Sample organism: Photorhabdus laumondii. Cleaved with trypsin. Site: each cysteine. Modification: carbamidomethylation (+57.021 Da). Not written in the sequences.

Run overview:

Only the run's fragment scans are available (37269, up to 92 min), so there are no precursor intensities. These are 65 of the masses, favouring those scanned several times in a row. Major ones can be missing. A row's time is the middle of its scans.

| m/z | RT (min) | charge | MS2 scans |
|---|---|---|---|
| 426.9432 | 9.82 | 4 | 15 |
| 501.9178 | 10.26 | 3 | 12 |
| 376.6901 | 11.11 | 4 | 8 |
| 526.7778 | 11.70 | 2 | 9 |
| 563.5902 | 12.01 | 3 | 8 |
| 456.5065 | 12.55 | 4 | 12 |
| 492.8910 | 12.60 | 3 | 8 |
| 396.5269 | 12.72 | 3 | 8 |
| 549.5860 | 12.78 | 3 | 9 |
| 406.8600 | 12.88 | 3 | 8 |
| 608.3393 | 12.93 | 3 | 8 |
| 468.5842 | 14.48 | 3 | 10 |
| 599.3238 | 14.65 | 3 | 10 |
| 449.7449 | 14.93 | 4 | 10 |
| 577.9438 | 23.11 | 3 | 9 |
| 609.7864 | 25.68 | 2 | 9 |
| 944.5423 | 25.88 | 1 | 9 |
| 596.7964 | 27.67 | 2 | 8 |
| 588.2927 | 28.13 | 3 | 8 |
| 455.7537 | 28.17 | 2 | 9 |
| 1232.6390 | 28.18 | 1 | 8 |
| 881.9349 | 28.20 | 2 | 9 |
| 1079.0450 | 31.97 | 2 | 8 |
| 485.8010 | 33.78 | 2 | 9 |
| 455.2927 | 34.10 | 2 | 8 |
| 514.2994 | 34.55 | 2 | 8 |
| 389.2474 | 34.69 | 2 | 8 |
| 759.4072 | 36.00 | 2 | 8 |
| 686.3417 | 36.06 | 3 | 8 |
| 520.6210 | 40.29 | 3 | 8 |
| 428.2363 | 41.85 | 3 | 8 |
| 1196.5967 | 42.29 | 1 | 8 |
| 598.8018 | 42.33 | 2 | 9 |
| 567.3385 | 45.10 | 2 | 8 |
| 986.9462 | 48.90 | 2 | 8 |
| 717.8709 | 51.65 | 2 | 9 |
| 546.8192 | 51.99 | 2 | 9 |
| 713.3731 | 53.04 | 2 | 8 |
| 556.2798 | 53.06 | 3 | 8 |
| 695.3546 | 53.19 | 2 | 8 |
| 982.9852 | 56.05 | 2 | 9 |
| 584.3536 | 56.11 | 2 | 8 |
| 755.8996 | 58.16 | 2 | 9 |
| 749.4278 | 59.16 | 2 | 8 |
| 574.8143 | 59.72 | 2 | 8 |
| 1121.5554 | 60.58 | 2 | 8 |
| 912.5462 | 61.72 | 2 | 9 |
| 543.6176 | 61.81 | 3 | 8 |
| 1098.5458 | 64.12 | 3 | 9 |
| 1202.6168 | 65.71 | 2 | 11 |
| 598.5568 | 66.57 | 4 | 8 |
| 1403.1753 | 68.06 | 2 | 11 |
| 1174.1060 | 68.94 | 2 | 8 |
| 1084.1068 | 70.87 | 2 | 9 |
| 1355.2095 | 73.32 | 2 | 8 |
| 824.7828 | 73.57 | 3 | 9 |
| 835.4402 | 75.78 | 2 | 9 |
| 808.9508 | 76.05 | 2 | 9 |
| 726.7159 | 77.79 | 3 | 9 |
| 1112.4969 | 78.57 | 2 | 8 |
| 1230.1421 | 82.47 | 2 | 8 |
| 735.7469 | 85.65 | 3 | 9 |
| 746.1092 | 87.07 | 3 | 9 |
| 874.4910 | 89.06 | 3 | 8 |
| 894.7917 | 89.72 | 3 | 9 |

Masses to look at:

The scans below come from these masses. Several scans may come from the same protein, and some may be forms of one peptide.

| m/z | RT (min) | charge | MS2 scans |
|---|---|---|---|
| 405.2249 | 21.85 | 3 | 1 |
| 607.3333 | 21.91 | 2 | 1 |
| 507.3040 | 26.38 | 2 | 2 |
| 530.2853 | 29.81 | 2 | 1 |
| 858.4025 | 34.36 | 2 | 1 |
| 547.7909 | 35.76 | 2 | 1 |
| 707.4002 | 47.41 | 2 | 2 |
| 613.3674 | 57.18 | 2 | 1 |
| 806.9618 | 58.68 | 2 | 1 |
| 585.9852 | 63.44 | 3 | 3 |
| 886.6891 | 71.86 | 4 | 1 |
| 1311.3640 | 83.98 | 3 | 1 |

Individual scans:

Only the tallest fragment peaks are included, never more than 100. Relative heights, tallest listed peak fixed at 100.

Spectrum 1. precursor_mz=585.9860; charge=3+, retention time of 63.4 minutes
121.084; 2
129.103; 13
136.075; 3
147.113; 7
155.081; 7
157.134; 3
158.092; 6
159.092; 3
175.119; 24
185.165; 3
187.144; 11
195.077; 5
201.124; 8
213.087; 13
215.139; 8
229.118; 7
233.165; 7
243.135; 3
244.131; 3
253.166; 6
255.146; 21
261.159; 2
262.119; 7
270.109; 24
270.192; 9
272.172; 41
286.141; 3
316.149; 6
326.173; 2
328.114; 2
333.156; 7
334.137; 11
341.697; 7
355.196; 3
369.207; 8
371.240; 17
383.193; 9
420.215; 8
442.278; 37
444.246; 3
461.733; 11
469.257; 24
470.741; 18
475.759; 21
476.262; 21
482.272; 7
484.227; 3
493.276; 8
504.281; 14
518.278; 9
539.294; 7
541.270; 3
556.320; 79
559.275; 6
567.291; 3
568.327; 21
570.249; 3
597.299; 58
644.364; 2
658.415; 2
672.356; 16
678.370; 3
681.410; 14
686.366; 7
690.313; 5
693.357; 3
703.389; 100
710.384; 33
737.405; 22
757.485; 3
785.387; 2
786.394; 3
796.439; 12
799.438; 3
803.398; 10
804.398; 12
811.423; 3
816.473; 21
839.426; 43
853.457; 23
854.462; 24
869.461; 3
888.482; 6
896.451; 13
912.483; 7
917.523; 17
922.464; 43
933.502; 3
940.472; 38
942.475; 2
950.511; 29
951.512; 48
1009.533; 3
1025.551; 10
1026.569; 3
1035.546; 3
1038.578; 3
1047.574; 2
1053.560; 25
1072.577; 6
Marked peaks: 175.119 (y1) | 272.172 (y2) | 371.240 (y3) | 442.278 (y4) | 556.320 (y5) | 703.389 (y6) | 816.473 (y7) | 917.523 (y8) | 270.192 (b2) | 482.272 (b4) | 597.299 (b5) | 710.384 (b6) | 839.426 (b7) | 420.215 (b7^2) | 940.472 (b8) | 470.741 (b8^2) | 1053.560 (b9) | 693.357 (b12^2) | 158.092 (y1-17) | 255.146 (y2-17) | 539.294 (y5-17) | 686.366 (y6-17) | 253.166 (b2-17) | 922.464 (b8-18) | 461.733 (b8-18^2) | 1035.546 (b9-18) | 518.278 (b9-18^2) | 811.423 (a7) | 912.483 (a8) | 1025.551 (a9) | 187.144 (int TL-28) | 213.087 (int PD) | 215.139 (int TL) | 233.165 (int LF-28) | 243.135 (int IE) | 261.159 (int LF) | 262.119 (int FN) | 328.114 (int PDD) | 333.156 (int FNA) | 570.249 (int PDDIE) | 1026.569 (a9 iso1)
Possible sequences: {"LRPDDIETLFNAVPR": "confident"}
Protein: L,D-transpeptidase family protein (GPY51_02030, A0A6L9JJ67)
Probably mixed in: IDKSDLMPGDLVFFR (3+, m/z 584.97): 229.118 (b2) | 444.246 (b4) | 469.257 (y3) | 559.275 (b5) | 568.327 (y4) | 672.356 (b6) | 681.410 (y5) | 796.439 (y6) | 803.398 (b7) | 853.457 (y7) | 950.511 (y8)

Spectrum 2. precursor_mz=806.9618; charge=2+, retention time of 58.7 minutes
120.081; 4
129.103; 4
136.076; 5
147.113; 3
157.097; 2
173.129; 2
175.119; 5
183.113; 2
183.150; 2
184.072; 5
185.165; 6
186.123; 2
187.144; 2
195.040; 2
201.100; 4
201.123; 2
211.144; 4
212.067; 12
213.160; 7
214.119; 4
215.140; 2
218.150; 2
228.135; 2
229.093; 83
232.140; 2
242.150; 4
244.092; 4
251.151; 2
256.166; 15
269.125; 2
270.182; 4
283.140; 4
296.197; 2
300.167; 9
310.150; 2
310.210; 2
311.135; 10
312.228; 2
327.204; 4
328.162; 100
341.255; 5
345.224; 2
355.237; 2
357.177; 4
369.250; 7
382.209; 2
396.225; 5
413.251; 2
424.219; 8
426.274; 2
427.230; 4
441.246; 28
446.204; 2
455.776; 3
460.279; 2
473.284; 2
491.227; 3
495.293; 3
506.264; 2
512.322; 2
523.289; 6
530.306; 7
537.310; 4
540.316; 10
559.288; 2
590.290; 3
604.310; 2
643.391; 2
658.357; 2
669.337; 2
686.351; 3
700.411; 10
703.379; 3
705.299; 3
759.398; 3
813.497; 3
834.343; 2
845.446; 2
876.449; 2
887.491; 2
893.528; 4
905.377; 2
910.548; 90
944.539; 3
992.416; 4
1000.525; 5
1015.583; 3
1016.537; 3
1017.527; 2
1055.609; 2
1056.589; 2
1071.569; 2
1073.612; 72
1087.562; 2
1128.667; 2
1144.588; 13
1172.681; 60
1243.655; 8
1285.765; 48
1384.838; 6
Marked peaks: 175.119 (y1) | 232.140 (y2) | 345.224 (y3) | 473.284 (y4) | 530.306 (y5) | 643.391 (y6) | 700.411 (y7) | 813.497 (y8) | 910.548 (y9) | 455.776 (y9^2) | 1073.612 (y10) | 537.310 (y10^2) | 1172.681 (y11) | 1285.765 (y12) | 1384.838 (y13) | 229.093 (b2) | 328.162 (b3) | 441.246 (b4) | 540.316 (b5) | 703.379 (b6) | 893.528 (y9-17) | 1056.589 (y10-17) | 212.067 (b2-17) | 310.150 (b3-18) | 311.135 (b3-17) | 424.219 (b4-17) | 523.289 (b5-17) | 686.351 (b6-17) | 201.100 (a2) | 300.167 (a3) | 413.251 (a4) | 512.322 (a5) | 183.150 (int PI-28) | 185.165 (int VI-28) | 186.123 (int NV-28) | 211.144 (int PI) | 213.160 (int VI) | 214.119 (int NV) | 228.135 (int GIG) | 242.150 (int QL) | 312.228 (int VIV) | 327.204 (int NVI) | 426.274 (int NVIV) | 136.076 (immonium Y)
Possible sequences: {"NNVIVYPIGIGQLGR": "confident"}
Protein: L,D-transpeptidase family protein (GPY51_02030, A0A6L9JJ67)

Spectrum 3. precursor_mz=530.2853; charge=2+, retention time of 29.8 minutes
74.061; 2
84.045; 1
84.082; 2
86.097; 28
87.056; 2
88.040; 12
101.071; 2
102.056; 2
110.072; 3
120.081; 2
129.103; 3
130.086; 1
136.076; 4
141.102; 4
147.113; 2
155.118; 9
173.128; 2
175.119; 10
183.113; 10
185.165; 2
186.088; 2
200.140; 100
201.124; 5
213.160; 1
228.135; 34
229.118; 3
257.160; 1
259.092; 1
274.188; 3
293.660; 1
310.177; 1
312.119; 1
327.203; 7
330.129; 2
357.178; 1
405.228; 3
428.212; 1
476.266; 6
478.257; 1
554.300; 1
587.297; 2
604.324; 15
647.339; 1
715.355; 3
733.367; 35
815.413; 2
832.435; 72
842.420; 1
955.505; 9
Marked peaks: 175.119 (y1) | 274.188 (y2) | 405.228 (y3) | 476.266 (y4) | 604.324 (y5) | 733.367 (y6) | 832.435 (y7) | 228.135 (b2) | 327.203 (b3) | 257.160 (y2-17) | 587.297 (y5-17) | 715.355 (y6-18) | 815.413 (y7-17) | 310.177 (b3-17) | 87.056 (a1) | 200.140 (a2) | 185.165 (int IV-28) | 201.124 (int VE-28) | 213.160 (int IV) | 229.118 (int VE) | 357.178 (int VEQ) | 428.212 (int VEQA) | 84.045 (immonium E-18) | 86.097 (immonium L/I) | 101.071 (immonium Q) | 102.056 (immonium E)
Possible sequences: {"NIVEQAMVR": "confident"}
Protein: L,D-transpeptidase family protein (GPY51_02030, A0A6L9JJ67)

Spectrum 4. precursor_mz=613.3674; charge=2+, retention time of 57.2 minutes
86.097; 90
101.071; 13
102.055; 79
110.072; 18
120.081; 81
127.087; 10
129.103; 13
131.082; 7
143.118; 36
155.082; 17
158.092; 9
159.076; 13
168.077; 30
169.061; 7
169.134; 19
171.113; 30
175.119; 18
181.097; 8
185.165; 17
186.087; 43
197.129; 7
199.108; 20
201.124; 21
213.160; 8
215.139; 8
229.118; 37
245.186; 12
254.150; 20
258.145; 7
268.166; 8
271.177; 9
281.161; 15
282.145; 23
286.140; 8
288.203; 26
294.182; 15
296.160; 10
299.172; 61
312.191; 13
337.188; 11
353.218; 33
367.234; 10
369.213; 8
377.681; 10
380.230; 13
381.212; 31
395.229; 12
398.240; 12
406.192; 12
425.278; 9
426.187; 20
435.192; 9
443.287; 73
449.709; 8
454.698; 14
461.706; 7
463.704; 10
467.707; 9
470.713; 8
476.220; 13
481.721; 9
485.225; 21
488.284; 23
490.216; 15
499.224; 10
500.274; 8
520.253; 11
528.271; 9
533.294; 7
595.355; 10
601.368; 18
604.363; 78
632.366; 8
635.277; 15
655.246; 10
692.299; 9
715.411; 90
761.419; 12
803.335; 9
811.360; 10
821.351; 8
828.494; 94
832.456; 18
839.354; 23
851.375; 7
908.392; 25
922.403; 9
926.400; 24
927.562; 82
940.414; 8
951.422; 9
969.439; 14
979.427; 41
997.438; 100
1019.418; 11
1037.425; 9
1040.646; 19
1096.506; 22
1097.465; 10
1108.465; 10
Marked peaks: 175.119 (y1) | 288.203 (y2) | 488.284 (y4) | 601.368 (y5) | 715.411 (y6) | 828.494 (y7) | 927.562 (y8) | 1040.646 (y9) | 186.087 (b2) | 299.172 (b3) | 398.240 (b4) | 168.077 (b2-18) | 169.061 (b2-17) | 281.161 (b3-18) | 282.145 (b3-17) | 380.230 (b4-18) | 381.212 (b4-17) | 101.071 (a1) | 158.092 (a2) | 271.177 (a3) | 604.363 (precursor-18^2) | 86.097 (immonium L/I) | 102.055 (immonium E)
Possible sequences: {"QGIVINLAELR": "confident"}
Protein: L,D-transpeptidase family protein (GPY51_02030, A0A6L9JJ67)

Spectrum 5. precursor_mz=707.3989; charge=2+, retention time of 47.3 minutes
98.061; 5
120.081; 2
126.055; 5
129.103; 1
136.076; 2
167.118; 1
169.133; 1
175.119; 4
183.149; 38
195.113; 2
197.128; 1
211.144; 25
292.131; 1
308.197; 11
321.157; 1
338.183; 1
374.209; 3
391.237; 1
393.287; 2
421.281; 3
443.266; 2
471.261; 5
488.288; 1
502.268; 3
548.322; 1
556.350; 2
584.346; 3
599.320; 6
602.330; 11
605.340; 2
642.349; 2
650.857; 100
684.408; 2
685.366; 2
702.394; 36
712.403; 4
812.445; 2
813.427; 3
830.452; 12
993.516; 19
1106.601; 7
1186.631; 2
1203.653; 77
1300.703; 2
Marked peaks: 175.119 (y1) | 338.183 (y2) | 548.322 (y4) | 605.340 (y5) | 702.394 (y6) | 830.452 (y7) | 993.516 (y8) | 1106.601 (y9) | 1203.653 (y10) | 602.330 (y10^2) | 1300.703 (y11) | 650.857 (y11^2) | 211.144 (b2) | 308.197 (b3) | 421.281 (b4) | 584.346 (b5) | 712.403 (b6) | 321.157 (y2-17) | 685.366 (y6-17) | 813.427 (y7-17) | 1186.631 (y10-17) | 642.349 (y11-17^2) | 183.149 (a2) | 393.287 (a4) | 556.350 (a5) | 684.408 (a6) | 167.118 (int PP-28) | 195.113 (int PP) | 292.131 (int YQ) | 374.209 (int PLY) | 471.261 (int PPLY) | 502.268 (int PLYQ) | 599.320 (int PPLYQ) | 136.076 (immonium Y)
Possible sequences: {"LPPLYQPGPIYR": "confident"}
Protein: L,D-transpeptidase family protein (GPY51_02030, A0A6L9JJ67)

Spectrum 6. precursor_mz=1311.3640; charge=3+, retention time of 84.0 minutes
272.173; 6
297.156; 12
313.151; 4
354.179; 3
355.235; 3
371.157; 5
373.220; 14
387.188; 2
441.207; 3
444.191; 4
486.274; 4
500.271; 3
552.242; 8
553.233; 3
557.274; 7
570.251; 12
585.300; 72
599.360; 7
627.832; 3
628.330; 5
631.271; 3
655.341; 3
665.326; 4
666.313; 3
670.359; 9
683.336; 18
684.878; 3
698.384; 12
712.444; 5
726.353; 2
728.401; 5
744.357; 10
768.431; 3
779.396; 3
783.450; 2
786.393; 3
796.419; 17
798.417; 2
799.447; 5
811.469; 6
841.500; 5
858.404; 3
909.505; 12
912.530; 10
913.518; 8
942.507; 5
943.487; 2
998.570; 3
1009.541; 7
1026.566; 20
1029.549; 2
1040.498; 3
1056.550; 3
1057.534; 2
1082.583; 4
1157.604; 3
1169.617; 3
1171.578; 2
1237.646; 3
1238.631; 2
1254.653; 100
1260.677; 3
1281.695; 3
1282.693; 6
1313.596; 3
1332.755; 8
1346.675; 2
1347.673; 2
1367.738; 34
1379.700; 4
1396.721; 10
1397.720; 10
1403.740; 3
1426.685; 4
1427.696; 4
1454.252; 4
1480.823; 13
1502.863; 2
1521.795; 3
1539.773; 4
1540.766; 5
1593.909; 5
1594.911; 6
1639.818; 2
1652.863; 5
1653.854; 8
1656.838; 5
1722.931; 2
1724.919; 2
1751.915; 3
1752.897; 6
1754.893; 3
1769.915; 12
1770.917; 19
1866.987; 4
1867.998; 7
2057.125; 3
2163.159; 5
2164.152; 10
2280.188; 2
Marked peaks: 272.173 (y2) | 373.220 (y3) | 585.300 (y5) | 698.384 (y6) | 811.469 (y7) | 942.507 (y8) | 1157.604 (y10) | 1254.653 (y11) | 627.832 (y11^2) | 1367.738 (y12) | 1480.823 (y13) | 1593.909 (y14) | 1722.931 (y15) | 2163.159 (y20) | 599.360 (b6) | 712.444 (b7) | 912.530 (b9) | 1026.566 (b10) | 1281.695 (b13) | 1396.721 (b14) | 1656.838 (b16) | 1769.915 (b17) | 1866.987 (b18) | 1009.541 (b10-17) | 1379.700 (b14-17) | 1639.818 (b16-17) | 1751.915 (b17-18) | 1752.897 (b17-17) | 998.570 (a10) | 297.156 (int PAQ) | 313.151 (int PSQ) | 354.179 (int PAQG) | 355.235 (int GLLA) | 371.157 (int PGTD) | 387.188 (int GSEL) | 441.207 (int PAQGS) | 444.191 (int PSQM) | 486.274 (int QMLL) | 557.274 (int PSQML) | 570.251 (int PAQGSE) | 631.271 (int PGTDPY) | 670.359 (int PYLPAQ) | 628.330 (y11^2 iso1) | 1397.720 (b14 iso1) | 1594.911 (y14 iso1) | 1770.917 (b17 iso1) | 1867.998 (b18 iso1) | 2164.152 (y20 iso1)
Possible sequences: {"IGLLAMLEANPGTDPYLPAQGSELIIPSQMLLPDTPR": "confident"}
Protein: L,D-transpeptidase family protein (GPY51_02030, A0A6L9JJ67)

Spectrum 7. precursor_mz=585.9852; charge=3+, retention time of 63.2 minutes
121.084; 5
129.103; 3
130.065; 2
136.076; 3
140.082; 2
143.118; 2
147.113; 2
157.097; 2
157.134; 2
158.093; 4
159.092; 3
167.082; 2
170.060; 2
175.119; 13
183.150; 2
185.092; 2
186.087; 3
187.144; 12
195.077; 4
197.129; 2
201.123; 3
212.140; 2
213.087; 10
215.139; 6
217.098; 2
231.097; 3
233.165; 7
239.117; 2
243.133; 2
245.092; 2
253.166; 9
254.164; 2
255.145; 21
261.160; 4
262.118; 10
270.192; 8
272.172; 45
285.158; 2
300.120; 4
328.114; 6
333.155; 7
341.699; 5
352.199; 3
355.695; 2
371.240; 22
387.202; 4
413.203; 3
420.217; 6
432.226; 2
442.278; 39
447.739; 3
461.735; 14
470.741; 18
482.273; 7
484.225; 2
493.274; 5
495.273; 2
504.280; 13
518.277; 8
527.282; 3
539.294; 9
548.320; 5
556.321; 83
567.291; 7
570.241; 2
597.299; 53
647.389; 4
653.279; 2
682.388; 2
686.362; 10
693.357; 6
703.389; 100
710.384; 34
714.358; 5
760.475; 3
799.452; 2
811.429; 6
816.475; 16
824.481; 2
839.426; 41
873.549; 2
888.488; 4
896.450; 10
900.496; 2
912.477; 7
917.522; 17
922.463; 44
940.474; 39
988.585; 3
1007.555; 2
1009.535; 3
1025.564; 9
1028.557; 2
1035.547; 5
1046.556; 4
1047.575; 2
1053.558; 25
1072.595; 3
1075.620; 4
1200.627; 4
The same precursor as scan 1 and at about the same time. The peaks in common include that scan's y1, y2, y3, y4, y5, y6, y7 and y8.
Marked peaks: 175.119 (y1) | 272.172 (y2) | 371.240 (y3) | 442.278 (y4) | 556.321 (y5) | 703.389 (y6) | 352.199 (y6^2) | 816.475 (y7) | 917.522 (y8) | 1046.556 (y9) | 270.192 (b2) | 482.273 (b4) | 597.299 (b5) | 710.384 (b6) | 355.695 (b6^2) | 839.426 (b7) | 420.217 (b7^2) | 940.474 (b8) | 470.741 (b8^2) | 1053.558 (b9) | 527.282 (b9^2) | 1200.627 (b10) | 693.357 (b12^2) | 158.093 (y1-17) | 254.164 (y2-18) | 255.145 (y2-17) | 539.294 (y5-17) | 686.362 (y6-17) | 799.452 (y7-17) | 900.496 (y8-17) | 1028.557 (y9-18) | 253.166 (b2-17) | 922.463 (b8-18) | 461.735 (b8-18^2) | 1035.547 (b9-18) | 518.277 (b9-18^2) | 682.388 (a6) | 811.429 (a7) | 912.477 (a8) | 1025.564 (a9) | 185.092 (int PD-28) | 186.087 (int NA) | 187.144 (int TL-28) | 197.129 (int VP) | 213.087 (int PD) | 215.139 (int TL) | 231.097 (int ET) | 233.165 (int LF-28) | 243.133 (int IE) | 261.160 (int LF) | 262.118 (int FN) | 285.158 (int NAV) | 328.114 (int PDD) | 333.155 (int FNA) | 432.226 (int FNAV) | 570.241 (int PDDIE) | 1047.575 (y9 iso1)
Possible sequences: {"LRPDDIETLFNAVPR": "confident"}
Protein: L,D-transpeptidase family protein (GPY51_02030, A0A6L9JJ67)

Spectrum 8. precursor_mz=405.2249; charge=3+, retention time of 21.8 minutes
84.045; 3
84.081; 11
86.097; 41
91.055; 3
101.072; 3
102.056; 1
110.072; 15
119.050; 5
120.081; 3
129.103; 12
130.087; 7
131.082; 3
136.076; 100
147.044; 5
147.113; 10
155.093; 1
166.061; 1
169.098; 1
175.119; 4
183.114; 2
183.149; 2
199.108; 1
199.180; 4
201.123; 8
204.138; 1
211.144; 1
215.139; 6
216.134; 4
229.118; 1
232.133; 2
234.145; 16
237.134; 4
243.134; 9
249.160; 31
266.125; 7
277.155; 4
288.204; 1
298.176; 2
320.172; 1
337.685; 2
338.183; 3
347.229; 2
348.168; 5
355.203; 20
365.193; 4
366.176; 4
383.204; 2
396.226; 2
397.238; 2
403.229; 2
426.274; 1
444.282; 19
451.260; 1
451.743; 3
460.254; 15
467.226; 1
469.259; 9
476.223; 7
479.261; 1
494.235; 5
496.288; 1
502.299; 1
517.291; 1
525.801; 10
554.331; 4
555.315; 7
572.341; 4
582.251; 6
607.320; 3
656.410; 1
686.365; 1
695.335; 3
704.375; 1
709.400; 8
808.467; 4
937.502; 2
Marked peaks: 147.113 (y1) | 234.145 (y2) | 347.229 (y3) | 444.282 (y4) | 572.341 (y5) | 709.400 (y6) | 355.203 (y6^2) | 808.467 (y7) | 469.259 (y8^2) | 525.801 (y9^2) | 277.155 (b2) | 129.103 (y1-18) | 130.087 (y1-17) | 216.134 (y2-18) | 426.274 (y4-18) | 554.331 (y5-18) | 555.315 (y5-17) | 396.226 (y7-17^2) | 460.254 (y8-18^2) | 517.291 (y9-17^2) | 249.160 (a2) | 183.114 (int LS-18) | 183.149 (int PL-28) | 201.123 (int LS) | 211.144 (int PL) | 215.139 (int IE-28) | 229.118 (int EV) | 237.134 (int VH) | 243.134 (int IE) | 266.125 (int HQ) | 298.176 (int PLS) | 348.168 (int EVH-18) | 365.193 (int VHQ) | 366.176 (int EVH) | 479.261 (int IEVH) | 494.235 (int EVHQ) | 84.045 (immonium E-18) | 84.081 (immonium K-17) | 86.097 (immonium L/I) | 101.072 (immonium Q) | 102.056 (immonium E) | 110.072 (immonium H) | 136.076 (immonium Y)
Possible sequences: {"YIEVHQPLSK": "confident"}
Protein: L,D-transpeptidase family protein (GPY51_02030, A0A6L9JJ67)

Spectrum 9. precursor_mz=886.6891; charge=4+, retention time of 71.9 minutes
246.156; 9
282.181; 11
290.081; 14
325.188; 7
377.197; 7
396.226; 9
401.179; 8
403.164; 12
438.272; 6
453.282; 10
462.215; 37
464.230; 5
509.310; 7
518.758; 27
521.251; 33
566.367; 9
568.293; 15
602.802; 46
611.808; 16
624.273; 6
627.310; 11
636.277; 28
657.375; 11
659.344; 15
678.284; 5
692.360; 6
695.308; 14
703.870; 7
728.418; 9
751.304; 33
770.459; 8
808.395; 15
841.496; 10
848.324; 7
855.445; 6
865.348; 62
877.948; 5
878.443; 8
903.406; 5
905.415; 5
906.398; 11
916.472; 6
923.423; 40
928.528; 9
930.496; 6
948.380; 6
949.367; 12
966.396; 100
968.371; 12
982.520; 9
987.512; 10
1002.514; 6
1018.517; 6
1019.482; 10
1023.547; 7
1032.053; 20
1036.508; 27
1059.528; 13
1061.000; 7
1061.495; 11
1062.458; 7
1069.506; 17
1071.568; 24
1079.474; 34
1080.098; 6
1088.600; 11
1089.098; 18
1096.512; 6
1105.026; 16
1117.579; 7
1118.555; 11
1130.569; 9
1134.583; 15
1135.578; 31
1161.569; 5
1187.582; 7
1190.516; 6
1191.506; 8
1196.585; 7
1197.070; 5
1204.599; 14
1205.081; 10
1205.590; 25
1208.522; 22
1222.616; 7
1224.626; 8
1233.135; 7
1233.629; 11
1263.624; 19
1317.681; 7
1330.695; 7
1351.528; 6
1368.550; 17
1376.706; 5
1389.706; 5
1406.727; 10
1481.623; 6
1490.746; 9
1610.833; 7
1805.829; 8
Marked peaks: 246.156 (y2) | 377.197 (y3) | 464.230 (y4) | 521.251 (y5) | 636.277 (y6) | 751.304 (y7) | 865.348 (y8) | 966.396 (y9) | 1079.474 (y10) | 1208.522 (y11) | 1368.550 (y12) | 1805.829 (y17) | 903.406 (y17^2) | 1069.506 (y20^2) | 1105.026 (y21^2) | 1161.569 (y22^2) | 1205.081 (y23^2) | 624.273 (b6) | 695.308 (b7) | 808.395 (b8) | 923.423 (b9) | 462.215 (b9^2) | 1036.508 (b10) | 518.758 (b10^2) | 1135.578 (b11) | 568.293 (b11^2) | 1222.616 (b12) | 611.808 (b12^2) | 1406.727 (b14) | 703.870 (b14^2) | 1610.833 (b16) | 982.520 (b20^2) | 1032.053 (b21^2) | 1088.600 (b22^2) | 1233.135 (b24^2) | 848.324 (y8-17) | 948.380 (y9-18) | 949.367 (y9-17) | 1062.458 (y10-17) | 1190.516 (y11-18) | 1191.506 (y11-17) | 1351.528 (y12-17) | 1061.000 (y20-17^2) | 1096.512 (y21-17^2) | 678.284 (b7-17) | 905.415 (b9-18) | 906.398 (b9-17) | 1019.482 (b10-17) | 1118.555 (b11-17) | 1204.599 (b12-18) | 1205.590 (b12-17) | 602.802 (b12-18^2) | 1317.681 (b13-18) | 659.344 (b13-18^2) | 1389.706 (b14-17) | 1023.547 (b21-17^2) | 1224.626 (b24-17^2) | 290.081 (int CE) | 325.188 (int PAGV) | 403.164 (int LCE) | 438.272 (int PAGVL) | 1061.495 (y20-17^2 iso1) | 1089.098 (b22^2 iso1) | 1233.629 (b24^2 iso1)
Possible sequences: {"QGHTEAAIDLVSLAGFKPAGVLCELTNDDGSMAR": "confident"}
Protein: 3,4-dihydroxy-2-butanone 4-phosphate synthase (ribB, Q7N0C8)

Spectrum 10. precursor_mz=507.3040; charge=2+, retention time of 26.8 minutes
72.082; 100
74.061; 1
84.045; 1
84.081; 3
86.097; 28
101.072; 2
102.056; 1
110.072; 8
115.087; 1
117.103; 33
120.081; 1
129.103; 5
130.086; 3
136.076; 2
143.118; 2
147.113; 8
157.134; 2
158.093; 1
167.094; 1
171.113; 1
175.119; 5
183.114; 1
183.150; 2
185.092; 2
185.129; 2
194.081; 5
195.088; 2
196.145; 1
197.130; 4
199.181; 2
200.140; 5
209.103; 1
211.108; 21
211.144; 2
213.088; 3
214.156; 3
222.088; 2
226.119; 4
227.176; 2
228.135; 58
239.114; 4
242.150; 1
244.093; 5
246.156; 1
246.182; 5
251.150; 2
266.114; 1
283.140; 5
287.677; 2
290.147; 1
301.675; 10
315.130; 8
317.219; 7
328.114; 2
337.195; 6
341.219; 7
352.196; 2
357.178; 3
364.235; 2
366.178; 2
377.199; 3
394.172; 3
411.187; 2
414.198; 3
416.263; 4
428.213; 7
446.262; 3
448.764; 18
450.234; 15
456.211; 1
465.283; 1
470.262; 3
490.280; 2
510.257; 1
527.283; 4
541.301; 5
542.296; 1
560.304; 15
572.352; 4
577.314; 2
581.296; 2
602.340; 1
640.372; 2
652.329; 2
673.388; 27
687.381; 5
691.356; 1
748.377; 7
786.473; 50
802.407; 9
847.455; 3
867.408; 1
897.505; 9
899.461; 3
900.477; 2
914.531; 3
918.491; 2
Marked peaks: 147.113 (y1) | 246.182 (y2) | 317.219 (y3) | 446.262 (y4) | 560.304 (y5) | 673.388 (y6) | 337.195 (y6^2) | 786.473 (y7) | 914.531 (y8) | 228.135 (b2) | 341.219 (b3) | 129.103 (y1-18) | 130.086 (y1-17) | 542.296 (y5-18) | 897.505 (y8-17) | 448.764 (y8-18^2) | 211.108 (b2-17) | 200.140 (a2) | 143.118 (int AV-28) | 171.113 (int AV) | 199.181 (int II-28) | 214.156 (int QI-28) | 227.176 (int II) | 242.150 (int QI) | 244.093 (int NE) | 315.130 (int NEA) | 357.178 (int INE) | 414.198 (int NEAV) | 428.213 (int INEA) | 470.262 (int IINE) | 72.082 (immonium V) | 84.045 (immonium E-18) | 84.081 (immonium K-17) | 86.097 (immonium L/I) | 101.072 (immonium Q) | 102.056 (immonium E)
Possible sequences: {"VQIINEAVK": "confident"}
Protein: L,D-transpeptidase family protein (GPY51_02030, A0A6L9JJ67)

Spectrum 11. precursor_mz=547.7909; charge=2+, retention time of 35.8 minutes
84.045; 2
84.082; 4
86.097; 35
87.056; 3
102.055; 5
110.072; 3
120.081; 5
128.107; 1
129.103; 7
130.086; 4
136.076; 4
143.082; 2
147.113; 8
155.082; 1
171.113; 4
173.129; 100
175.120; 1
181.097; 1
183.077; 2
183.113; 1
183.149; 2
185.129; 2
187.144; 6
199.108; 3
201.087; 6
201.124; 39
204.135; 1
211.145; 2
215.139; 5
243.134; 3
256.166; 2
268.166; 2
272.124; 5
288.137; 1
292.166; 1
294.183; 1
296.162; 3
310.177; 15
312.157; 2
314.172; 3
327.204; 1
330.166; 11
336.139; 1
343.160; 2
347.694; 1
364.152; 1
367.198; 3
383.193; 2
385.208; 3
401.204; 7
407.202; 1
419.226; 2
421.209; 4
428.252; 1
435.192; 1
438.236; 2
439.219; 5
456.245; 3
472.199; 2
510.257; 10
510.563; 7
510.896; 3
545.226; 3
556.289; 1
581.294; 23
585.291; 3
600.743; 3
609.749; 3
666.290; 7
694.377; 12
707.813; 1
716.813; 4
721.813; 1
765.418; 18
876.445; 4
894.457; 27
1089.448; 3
Marked peaks: 147.113 (y1) | 310.177 (y2) | 439.219 (y3) | 510.257 (y4) | 581.294 (y5) | 694.377 (y6) | 347.694 (y6^2) | 765.418 (y7) | 894.457 (y8) | 201.124 (b2) | 330.166 (b3) | 401.204 (b4) | 129.103 (y1-18) | 130.086 (y1-17) | 292.166 (y2-18) | 421.209 (y3-18) | 876.445 (y8-18) | 183.113 (b2-18) | 312.157 (b3-18) | 383.193 (b4-18) | 173.129 (a2) | 143.082 (int AA) | 183.077 (int EA-18) | 185.129 (int AI) | 201.087 (int EA) | 215.139 (int LE-28) | 243.134 (int LE) | 256.166 (int AIA) | 272.124 (int AAE) | 296.162 (int LEA-18) | 314.172 (int LEA) | 327.204 (int AIAA) | 364.152 (int AEY) | 385.208 (int EAIA) | 435.192 (int AAEY) | 84.045 (immonium E-18) | 84.082 (immonium K-17) | 86.097 (immonium L/I) | 102.055 (immonium E) | 136.076 (immonium Y)
Possible sequences: {"SLEAIAAEYK": "confident"}
Protein: L,D-transpeptidase family protein (GPY51_02030, A0A6L9JJ67)

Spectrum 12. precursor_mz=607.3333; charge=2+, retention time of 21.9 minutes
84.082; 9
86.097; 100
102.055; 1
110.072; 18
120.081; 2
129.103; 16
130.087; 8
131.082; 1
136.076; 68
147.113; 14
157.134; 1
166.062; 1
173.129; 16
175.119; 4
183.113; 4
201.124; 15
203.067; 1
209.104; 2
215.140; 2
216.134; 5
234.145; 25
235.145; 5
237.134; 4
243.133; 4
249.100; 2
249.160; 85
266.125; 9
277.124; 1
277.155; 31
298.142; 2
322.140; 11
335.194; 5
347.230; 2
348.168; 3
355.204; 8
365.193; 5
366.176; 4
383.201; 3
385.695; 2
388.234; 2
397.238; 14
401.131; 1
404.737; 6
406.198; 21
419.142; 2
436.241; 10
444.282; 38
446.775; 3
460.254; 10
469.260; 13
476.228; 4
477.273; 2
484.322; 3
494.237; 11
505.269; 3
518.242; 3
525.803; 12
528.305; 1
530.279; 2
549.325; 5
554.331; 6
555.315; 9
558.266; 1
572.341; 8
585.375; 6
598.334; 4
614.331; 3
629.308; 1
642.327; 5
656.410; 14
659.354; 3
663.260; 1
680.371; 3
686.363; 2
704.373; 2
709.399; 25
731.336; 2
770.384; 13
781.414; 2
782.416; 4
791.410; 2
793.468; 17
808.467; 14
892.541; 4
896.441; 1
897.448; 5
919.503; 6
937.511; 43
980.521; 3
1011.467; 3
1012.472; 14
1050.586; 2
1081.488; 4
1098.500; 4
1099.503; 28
The same neutral mass as scan 8, in a different charge state and at about the same time. Shared peaks include that scan's y3, y4, y5, y6, y6^2, y7, y8^2 and y9^2.
Marked peaks: 147.113 (y1) | 234.145 (y2) | 347.230 (y3) | 444.282 (y4) | 572.341 (y5) | 709.399 (y6) | 355.204 (y6^2) | 808.467 (y7) | 404.737 (y7^2) | 937.511 (y8) | 469.260 (y8^2) | 1050.586 (y9) | 525.803 (y9^2) | 277.155 (b2) | 406.198 (b3) | 505.269 (b4) | 642.327 (b5) | 770.384 (b6) | 385.695 (b6^2) | 980.521 (b8) | 129.103 (y1-18) | 130.087 (y1-17) | 216.134 (y2-18) | 554.331 (y5-18) | 555.315 (y5-17) | 919.503 (y8-18) | 460.254 (y8-18^2) | 249.160 (a2) | 477.273 (a4) | 614.331 (a5) | 598.334 (precursor-18^2) | 215.140 (int IE-28) | 237.134 (int VH) | 243.133 (int IE) | 266.125 (int HQ) | 348.168 (int EVH-18) | 365.193 (int VHQ) | 366.176 (int EVH) | 494.237 (int EVHQ) | 84.082 (immonium K-17) | 86.097 (immonium L/I) | 102.055 (immonium E) | 110.072 (immonium H) | 136.076 (immonium Y) | 235.145 (y2 iso1)
Possible sequences: {"YIEVHQPLSK": "confident"}
Protein: L,D-transpeptidase family protein (GPY51_02030, A0A6L9JJ67)
Probably mixed in: ISDDTMITTSK (2+, m/z 606.30): 201.124 (b2) | 335.194 (y3) | 436.241 (y4) | 549.325 (y5) | 663.260 (b6) | 680.371 (y6) | 781.414 (y7) | 896.441 (y8) | 1011.467 (y9) | 1098.500 (y10)

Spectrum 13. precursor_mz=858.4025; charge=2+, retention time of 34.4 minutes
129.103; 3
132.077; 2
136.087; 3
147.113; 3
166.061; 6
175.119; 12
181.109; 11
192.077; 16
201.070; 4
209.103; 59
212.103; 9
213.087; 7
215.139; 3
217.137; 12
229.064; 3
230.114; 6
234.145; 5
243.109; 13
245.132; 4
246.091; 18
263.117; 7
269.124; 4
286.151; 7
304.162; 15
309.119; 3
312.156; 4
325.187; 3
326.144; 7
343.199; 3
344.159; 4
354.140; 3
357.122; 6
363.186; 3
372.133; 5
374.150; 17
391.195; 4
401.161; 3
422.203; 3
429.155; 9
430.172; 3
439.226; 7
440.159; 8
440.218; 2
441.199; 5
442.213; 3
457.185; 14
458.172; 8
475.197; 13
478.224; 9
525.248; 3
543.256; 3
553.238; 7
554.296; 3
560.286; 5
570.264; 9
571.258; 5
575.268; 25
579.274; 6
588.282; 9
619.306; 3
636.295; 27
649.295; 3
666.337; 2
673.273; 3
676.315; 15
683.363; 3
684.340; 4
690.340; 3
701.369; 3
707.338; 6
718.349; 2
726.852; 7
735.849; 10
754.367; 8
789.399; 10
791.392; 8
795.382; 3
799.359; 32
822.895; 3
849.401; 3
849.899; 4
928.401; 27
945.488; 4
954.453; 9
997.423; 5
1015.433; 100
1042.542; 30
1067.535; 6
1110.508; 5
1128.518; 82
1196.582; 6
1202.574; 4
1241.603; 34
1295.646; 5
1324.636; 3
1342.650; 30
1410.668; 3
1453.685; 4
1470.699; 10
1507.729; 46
Marked peaks: 175.119 (y1) | 304.162 (y2) | 391.195 (y3) | 478.224 (y4) | 579.274 (y5) | 636.295 (y6) | 799.359 (y7) | 928.401 (y8) | 1015.433 (y9) | 1128.518 (y10) | 1241.603 (y11) | 1342.650 (y12) | 1470.699 (y13) | 246.091 (b2) | 374.150 (b3) | 475.197 (b4) | 588.282 (b5) | 701.369 (b6) | 286.151 (y2-18) | 997.423 (y9-18) | 1110.508 (y10-18) | 1324.636 (y12-18) | 1453.685 (y13-17) | 726.852 (y13-18^2) | 229.064 (b2-17) | 357.122 (b3-17) | 457.185 (b4-18) | 458.172 (b4-17) | 571.258 (b5-17) | 684.340 (b6-17) | 560.286 (a5) | 849.401 (precursor-18^2) | 212.103 (int QT-18) | 215.139 (int TL) | 230.114 (int QT) | 243.109 (int NQ) | 325.187 (int QTL-18) | 326.144 (int NQT-18) | 343.199 (int QTL) | 344.159 (int NQT) | 849.899 (precursor-18^2 iso1)
Possible sequences: {"MNQTLLSEYGTSSER": "confident"}
Protein: 3,4-dihydroxy-2-butanone 4-phosphate synthase (ribB, Q7N0C8)
Probably mixed in: AHPDVELYTASIDER (2+, m/z 858.41): 209.103 (b2) | 619.306 (y5) | 649.295 (b6) | 690.340 (y6) | 791.392 (y7) | 954.453 (y8) | 1067.535 (y9) | 1196.582 (y10) | 1295.646 (y11) | 1410.668 (y12) | 1507.729 (y13)

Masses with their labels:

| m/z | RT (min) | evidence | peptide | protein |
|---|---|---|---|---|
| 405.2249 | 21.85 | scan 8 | YIEVHQPLSK | L,D-transpeptidase family protein (A0A6L9JJ67) |
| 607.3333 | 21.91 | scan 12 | YIEVHQPLSK | L,D-transpeptidase family protein (A0A6L9JJ67) |
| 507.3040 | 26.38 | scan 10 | VQIINEAVK | L,D-transpeptidase family protein (A0A6L9JJ67) |
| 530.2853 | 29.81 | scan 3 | NIVEQAMVR | L,D-transpeptidase family protein (A0A6L9JJ67) |
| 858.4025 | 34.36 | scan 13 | MNQTLLSEYGTSSER | ribB |
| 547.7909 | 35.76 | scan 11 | SLEAIAAEYK | L,D-transpeptidase family protein (A0A6L9JJ67) |
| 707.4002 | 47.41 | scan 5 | LPPLYQPGPIYR | L,D-transpeptidase family protein (A0A6L9JJ67) |
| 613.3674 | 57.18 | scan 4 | QGIVINLAELR | L,D-transpeptidase family protein (A0A6L9JJ67) |
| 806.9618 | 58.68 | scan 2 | NNVIVYPIGIGQLGR | L,D-transpeptidase family protein (A0A6L9JJ67) |
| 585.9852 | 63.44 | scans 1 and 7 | LRPDDIETLFNAVPR | L,D-transpeptidase family protein (A0A6L9JJ67) |
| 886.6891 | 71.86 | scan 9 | QGHTEAAIDLVSLAGFKPAGVLCELTNDDGSMAR | ribB |
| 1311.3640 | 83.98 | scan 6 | IGLLAMLEANPGTDPYLPAQGSELIIPSQMLLPDTPR | L,D-transpeptidase family protein (A0A6L9JJ67) |

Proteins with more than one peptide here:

- Scans 1, 2, 3, 4, 5, 6, 7, 8, 10, 11 and 12: 9 peptides of L,D-transpeptidase family protein (GPY51_02030, A0A6L9JJ67). These scans cover residues 49-106, 115-129, 212-226, 230-238, 248-257, 286-294 and 347-358 of its 360 residues.
- Scans 9 and 13: 2 peptides of 3,4-dihydroxy-2-butanone 4-phosphate synthase (ribB, Q7N0C8). These scans cover residues 1-15 and 151-184 of its 217 residues.